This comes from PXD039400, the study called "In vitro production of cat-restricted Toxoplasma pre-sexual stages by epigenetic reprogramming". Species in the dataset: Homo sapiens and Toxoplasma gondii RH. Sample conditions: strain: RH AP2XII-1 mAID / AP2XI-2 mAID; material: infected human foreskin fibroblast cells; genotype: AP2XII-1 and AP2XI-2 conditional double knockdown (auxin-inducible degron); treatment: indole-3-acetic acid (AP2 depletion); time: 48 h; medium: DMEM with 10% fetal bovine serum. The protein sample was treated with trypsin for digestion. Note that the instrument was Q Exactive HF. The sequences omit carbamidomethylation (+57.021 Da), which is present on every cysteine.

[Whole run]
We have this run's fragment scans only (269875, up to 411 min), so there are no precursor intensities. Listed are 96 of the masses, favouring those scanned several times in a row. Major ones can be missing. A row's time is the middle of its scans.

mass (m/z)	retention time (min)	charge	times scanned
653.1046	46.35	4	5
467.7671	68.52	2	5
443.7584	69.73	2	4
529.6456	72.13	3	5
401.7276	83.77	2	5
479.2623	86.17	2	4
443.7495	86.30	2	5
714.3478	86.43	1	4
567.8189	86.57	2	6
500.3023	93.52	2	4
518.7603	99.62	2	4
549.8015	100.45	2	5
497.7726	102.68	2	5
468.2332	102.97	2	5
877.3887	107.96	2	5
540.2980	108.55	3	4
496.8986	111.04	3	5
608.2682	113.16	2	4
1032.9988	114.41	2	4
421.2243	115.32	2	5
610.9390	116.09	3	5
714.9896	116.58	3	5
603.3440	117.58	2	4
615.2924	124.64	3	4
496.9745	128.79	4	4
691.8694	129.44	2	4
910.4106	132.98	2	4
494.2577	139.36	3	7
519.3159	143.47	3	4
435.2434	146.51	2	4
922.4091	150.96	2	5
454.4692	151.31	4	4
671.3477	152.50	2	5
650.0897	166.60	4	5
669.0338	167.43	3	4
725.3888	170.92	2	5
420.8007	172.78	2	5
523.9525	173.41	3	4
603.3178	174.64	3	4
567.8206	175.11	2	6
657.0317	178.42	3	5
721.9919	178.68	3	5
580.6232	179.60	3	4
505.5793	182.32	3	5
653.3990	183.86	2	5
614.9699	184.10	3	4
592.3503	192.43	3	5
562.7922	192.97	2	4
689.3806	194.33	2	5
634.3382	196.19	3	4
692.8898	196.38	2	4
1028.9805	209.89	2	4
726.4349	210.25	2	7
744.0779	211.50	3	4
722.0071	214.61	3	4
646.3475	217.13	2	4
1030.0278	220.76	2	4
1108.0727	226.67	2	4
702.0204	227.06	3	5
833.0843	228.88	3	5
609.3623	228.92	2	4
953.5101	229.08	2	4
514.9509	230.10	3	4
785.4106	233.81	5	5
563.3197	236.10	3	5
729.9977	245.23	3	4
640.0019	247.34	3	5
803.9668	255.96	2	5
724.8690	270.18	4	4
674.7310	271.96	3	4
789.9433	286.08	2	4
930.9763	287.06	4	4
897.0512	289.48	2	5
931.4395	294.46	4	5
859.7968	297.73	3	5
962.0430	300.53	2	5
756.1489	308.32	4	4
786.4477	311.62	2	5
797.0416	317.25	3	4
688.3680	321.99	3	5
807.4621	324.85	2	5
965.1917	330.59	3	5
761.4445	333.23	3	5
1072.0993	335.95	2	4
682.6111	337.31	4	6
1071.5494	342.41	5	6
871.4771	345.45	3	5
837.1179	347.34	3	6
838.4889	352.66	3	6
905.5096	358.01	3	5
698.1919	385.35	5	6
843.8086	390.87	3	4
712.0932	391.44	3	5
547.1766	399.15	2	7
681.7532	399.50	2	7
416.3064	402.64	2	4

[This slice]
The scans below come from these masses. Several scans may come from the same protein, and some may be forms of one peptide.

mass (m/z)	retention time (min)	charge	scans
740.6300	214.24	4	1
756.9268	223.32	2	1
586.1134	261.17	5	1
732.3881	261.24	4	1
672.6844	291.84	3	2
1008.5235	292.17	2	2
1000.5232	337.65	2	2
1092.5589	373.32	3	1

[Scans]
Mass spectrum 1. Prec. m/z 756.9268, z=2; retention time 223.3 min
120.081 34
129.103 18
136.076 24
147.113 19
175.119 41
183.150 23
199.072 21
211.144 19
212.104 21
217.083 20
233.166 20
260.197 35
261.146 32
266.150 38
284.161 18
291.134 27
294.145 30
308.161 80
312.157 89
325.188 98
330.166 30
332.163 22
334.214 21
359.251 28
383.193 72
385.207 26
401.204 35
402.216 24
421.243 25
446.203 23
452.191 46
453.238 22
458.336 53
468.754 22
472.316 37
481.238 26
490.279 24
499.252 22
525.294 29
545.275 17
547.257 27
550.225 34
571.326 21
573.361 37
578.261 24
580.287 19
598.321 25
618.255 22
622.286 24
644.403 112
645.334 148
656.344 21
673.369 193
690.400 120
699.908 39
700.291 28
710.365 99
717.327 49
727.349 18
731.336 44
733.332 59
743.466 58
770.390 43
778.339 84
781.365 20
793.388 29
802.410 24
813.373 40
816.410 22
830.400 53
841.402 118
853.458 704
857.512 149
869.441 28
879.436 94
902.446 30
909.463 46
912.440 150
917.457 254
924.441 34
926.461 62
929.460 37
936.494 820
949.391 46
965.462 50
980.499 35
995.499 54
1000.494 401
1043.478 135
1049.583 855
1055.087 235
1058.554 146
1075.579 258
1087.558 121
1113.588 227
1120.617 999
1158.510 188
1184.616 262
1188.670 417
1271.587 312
Top candidate: NPILW(diox)NVADVVIK
Estimated probability: 90%
Assigned peaks: 1188.67: y10 | 1075.58: y9 | 857.51: y8 | 1058.55: y9-NH3 | 644.40: y6 | 325.19: b3 | 308.16: b3-NH3 | 743.47: y7 | 458.34: y4 | 770.39: b6 | 699.91: y12++ | 573.36: y5 | 260.20: y2 | 869.44: b7 | 421.24: b4-NH3 | 656.34: b5 | 212.10: b2 | 147.11: y1 | 129.10: y1-H2O

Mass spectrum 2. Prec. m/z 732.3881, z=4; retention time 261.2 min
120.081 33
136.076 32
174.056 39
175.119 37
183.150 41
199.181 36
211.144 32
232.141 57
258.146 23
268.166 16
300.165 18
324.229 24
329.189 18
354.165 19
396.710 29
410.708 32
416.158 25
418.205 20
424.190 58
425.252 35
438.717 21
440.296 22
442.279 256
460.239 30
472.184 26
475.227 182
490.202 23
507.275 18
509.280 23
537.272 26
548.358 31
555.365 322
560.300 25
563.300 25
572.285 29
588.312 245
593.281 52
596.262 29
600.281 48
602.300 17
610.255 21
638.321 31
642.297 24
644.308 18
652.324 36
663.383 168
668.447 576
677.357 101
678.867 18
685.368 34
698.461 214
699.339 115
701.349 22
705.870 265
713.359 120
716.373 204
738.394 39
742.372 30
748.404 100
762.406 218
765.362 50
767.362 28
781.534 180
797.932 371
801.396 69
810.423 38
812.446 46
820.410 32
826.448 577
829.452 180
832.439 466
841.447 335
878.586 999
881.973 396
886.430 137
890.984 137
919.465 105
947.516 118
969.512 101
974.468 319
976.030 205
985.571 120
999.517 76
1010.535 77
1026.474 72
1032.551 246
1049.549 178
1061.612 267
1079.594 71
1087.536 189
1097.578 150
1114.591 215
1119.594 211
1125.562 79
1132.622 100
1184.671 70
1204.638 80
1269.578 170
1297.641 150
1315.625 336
Top candidate: SRPHDNIVISPHGIASVLGM(ox)LQLGADGR
Estimated probability: 99%
Assigned peaks: 832.44: b16-H2O++ | 881.97: b17-H2O++ | 797.93: b15++ | 841.45: b16++ | 705.87: b13++ | 1032.55: b9 | 588.31: y6 | 762.41: b14++ | 1119.59: b10 | 976.03: b19++ | 716.37: y7 | 475.23: y5 | 829.45: y8 | 1049.55: b20++ | 1097.58: b21-NH3++ | 890.98: b17++ | 947.52: b18++ | 699.34: y7-NH3 | 919.47: b8 | 969.51: y10-CH4SO | 677.36: b12++ | 232.14: y2 | 593.28: b5 | 175.12: y1 | 410.71: b7++ | 820.41: b7 | 460.24: b8++ | 560.30: b10++ | 258.15: ASV internal | 418.21: y4 | 354.17: b6++

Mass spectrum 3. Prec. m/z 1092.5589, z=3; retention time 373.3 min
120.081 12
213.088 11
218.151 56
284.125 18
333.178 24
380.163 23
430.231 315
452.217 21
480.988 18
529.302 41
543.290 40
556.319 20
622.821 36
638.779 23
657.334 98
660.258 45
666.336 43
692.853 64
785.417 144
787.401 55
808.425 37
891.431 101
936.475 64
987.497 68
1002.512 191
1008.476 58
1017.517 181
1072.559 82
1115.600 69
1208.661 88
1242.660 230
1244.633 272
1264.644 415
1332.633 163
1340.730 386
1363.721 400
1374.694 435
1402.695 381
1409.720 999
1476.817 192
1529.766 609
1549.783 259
Top candidate: no reliable match

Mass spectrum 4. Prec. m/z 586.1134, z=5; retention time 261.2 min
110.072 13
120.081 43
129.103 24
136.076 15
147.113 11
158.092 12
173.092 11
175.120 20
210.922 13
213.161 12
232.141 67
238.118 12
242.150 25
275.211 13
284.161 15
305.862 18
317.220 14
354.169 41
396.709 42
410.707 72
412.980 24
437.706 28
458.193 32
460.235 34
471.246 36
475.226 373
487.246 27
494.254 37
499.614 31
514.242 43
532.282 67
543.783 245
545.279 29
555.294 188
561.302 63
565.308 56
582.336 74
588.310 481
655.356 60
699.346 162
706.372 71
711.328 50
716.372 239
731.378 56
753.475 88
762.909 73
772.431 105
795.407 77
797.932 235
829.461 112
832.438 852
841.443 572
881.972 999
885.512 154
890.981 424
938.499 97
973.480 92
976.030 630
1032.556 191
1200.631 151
Same neutral mass as scan 2, at another charge and at about the same time. Shared peaks include scan 2's b17++, b19++, y1, y2, y5, y6, y7 and y8.
Top candidate: SRPHDNIVISPHGIASVLGM(ox)LQLGADGR
Estimated probability: 99%
Assigned peaks: 881.97: b17-H2O++ | 832.44: b16-H2O++ | 976.03: b19++ | 841.44: b16++ | 588.31: y6 | 890.98: b17++ | 475.23: y5 | 716.37: y7 | 797.93: b15++ | 1032.56: b9 | 699.35: y7-NH3 | 829.46: y8 | 938.50: b18-H2O++ | 410.71: b7++ | 532.28: b15+++ | 232.14: y2 | 561.30: b16+++ | 354.17: b6++ | 460.24: b8++ | 458.19: y5-NH3 | 242.15: LQ internal | 175.12: y1 | 110.07: imm H | 213.16: IV internal | 158.09: y1-NH3 | 238.12: y5++

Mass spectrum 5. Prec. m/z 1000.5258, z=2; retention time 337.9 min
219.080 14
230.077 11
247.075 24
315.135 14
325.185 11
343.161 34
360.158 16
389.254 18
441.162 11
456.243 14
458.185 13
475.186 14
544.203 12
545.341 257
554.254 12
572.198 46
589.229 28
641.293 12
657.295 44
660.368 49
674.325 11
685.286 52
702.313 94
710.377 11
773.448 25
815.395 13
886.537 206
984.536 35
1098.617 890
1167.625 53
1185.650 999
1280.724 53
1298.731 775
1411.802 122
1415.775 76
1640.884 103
Top candidate: DMIDNLLSPDLIDGVLTR
Estimated probability: 99%
Assigned peaks: 1185.65: y11 | 1098.62: y10 | 1298.73: y12 | 545.34: y5 | 886.54: y8 | 1640.88: y15 | 702.31: b6 | 1280.72: y12-H2O | 685.29: b6-NH3 | 660.37: y6 | 572.20: b5-NH3 | 984.54: y9-NH3 | 343.16: IDN internal | 589.23: b5 | 773.45: y7 | 247.08: b2 | 389.25: y3 | 360.16: b3 | 475.19: b4 | 456.24: IDNL internal | 219.08: a2 | 815.40: b7 | 230.08: DN internal

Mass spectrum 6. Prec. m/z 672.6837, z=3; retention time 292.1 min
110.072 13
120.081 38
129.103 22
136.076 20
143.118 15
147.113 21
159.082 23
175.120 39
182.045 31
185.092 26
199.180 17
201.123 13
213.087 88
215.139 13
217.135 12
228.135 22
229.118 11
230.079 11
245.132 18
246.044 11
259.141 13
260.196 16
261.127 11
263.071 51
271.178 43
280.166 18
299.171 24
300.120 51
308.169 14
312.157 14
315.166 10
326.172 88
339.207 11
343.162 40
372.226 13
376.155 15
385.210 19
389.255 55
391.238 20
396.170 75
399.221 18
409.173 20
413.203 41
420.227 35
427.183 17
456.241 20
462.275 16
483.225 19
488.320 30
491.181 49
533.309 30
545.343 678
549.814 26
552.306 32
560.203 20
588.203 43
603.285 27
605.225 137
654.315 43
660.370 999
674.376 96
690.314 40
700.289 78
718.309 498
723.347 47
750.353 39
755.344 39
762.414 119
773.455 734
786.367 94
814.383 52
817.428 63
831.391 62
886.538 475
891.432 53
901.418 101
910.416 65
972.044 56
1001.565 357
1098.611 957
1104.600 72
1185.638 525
Against scan 5, this peptide measures about 15.99 Da heavier. Shared peaks include scan 5's y3, y5, y6, y7, y8 and y10. Moved by the same mass: that scan's b2 to 263.07, b3 to 376.16, b4 to 491.18, b5 to 605.23, b6 to 718.31.
Top candidate: DM(ox)IDNLLSPDLIDGVLTR
Estimated probability: 99%
Assigned peaks: 660.37: y6 | 1098.61: y10 | 773.46: y7 | 545.34: y5 | 718.31: b6 | 886.54: y8 | 1001.57: y9 | 605.23: b5 | 213.09: PD internal | 326.17: PDL internal | 831.39: b7 | 389.26: y3 | 263.07: b2 | 300.12: SPD internal | 491.18: b4 | 654.32: b6-CH4SO | 588.20: b5-NH3 | 413.20: LSPD internal | 343.16: IDN internal | 690.31: a6 | 175.12: y1 | 488.32: y4 | 185.09: SP internal | 549.81: y10++ | 228.14: NL internal | 385.21: IDGV internal | 427.18: b4-CH4SO | 376.16: b3 | 312.16: b3-CH4SO | 372.23: y3-NH3 | 201.12: LS internal | 259.14: y2-NH3 | 215.14: LT internal | 229.12: ID internal | 230.08: DN internal | 261.13: M(ox)I internal

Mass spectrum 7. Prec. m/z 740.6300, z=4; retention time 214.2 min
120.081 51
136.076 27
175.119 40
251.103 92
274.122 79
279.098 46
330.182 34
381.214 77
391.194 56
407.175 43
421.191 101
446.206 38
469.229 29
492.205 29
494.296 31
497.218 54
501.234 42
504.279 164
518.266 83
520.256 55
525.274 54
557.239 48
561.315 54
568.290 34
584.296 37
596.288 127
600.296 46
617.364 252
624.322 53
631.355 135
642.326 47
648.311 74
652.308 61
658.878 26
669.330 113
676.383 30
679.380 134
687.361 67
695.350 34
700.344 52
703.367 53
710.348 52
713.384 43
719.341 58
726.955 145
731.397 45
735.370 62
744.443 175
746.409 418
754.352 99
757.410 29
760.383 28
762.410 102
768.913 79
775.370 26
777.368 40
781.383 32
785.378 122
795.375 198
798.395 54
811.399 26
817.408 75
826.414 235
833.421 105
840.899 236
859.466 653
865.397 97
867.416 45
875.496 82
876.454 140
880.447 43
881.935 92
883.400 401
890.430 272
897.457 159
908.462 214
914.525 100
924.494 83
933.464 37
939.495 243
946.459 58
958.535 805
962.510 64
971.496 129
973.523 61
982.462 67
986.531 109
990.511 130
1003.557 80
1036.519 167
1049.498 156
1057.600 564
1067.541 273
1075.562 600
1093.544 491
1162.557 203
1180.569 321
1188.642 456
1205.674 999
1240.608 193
Top candidate: LMDHVGTEPSIKEDQVIQLM(ox)NAIFSK
Estimated probability: 99%
Assigned peaks: 883.40: b8 | 1180.57: b11 | 1067.54: y9 | 890.43: b16++ | 939.50: y8 | 840.90: b15++ | 826.41: y7 | 1162.56: b11-H2O | 631.36: y11-H2O++ | 679.38: y6 | 990.51: y17++ | 596.29: b5 | 762.41: y7-CH4SO | 754.35: b7 | 865.40: b8-H2O | 881.94: b16-NH3++ | 875.50: y8-CH4SO | 1003.56: y9-CH4SO | 381.21: y3 | 817.41: y14-H2O++ | 719.34: b13++ | 497.22: b4 | 525.27: y9-H2O++ | 710.35: b13-H2O++ | 120.08: imm F | 501.23: KEDQ internal | 446.21: LM(ox)NA internal | 568.29: a5 | 494.30: y4
Apparently also in the isolation window: LCFVVDIINQTR (2+, m/z 739.40): 175.12: y1 | 274.12: b2 | 421.19: b3 | 518.27: y4 | 520.26: b4 | 859.47: y7 | 958.54: y8 | 1057.60: y9

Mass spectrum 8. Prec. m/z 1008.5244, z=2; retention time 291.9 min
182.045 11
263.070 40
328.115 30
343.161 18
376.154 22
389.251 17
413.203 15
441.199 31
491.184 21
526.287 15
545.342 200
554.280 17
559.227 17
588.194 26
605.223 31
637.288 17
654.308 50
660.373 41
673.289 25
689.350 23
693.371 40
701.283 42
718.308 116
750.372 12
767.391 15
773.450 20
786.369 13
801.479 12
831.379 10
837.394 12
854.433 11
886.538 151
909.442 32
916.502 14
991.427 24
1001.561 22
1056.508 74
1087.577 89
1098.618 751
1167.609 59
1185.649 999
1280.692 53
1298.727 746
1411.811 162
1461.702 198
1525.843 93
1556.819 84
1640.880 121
The same neutral mass as scan 6, in a different charge state and at about the same time. The peaks in common include scan 6's b6, y3, y5, y6, y7, y8, y9 and y10.
Top candidate: DM(ox)IDNLLSPDLIDGVLTR
Estimated probability: 99%
Assigned peaks: 1185.65: y11 | 1098.62: y10 | 1298.73: y12 | 545.34: y5 | 1411.81: y13 | 886.54: y8 | 1640.88: y15 | 718.31: b6 | 1525.84: y14 | 654.31: b6-CH4SO | 701.28: b6-NH3 | 660.37: y6 | 263.07: b2 | 605.22: b5 | 588.19: b5-NH3 | 376.15: b3 | 1001.56: y9 | 491.18: b4 | 773.45: y7 | 343.16: IDN internal | 389.25: y3 | 554.28: PDLID internal | 413.20: LSPD internal | 767.39: b7-CH4SO

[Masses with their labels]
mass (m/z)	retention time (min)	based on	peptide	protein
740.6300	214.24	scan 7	LMDHVGTEPSIKEDQVIQLM(ox)NAIFSK	RPN2
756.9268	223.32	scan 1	NPILW(diox)NVADVVIK	RPN2
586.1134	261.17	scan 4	SRPHDNIVISPHGIASVLGM(ox)LQLGADGR	SERPINE2
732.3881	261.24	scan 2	SRPHDNIVISPHGIASVLGM(ox)LQLGADGR	SERPINE2
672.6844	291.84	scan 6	DM(ox)IDNLLSPDLIDGVLTR	SERPINE2
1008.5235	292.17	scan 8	DM(ox)IDNLLSPDLIDGVLTR	SERPINE2
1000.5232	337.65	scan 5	DMIDNLLSPDLIDGVLTR	SERPINE2
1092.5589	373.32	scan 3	no label	-

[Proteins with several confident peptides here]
- Scans 1 and 7: 2 peptides of Dolichyl-diphosphooligosaccharide--protein glycosyltransferase subunit 2 (RPN2, P04844, Homo sapiens). These scans cover residues 218-243 and 492-504 of its 631 residues.
- Scans 2, 4, 5, 6 and 8: 2 peptides of Glia-derived nexin (SERPINE2, P07093, Homo sapiens). These scans cover residues 45-72 and 163-180 of its 398 residues.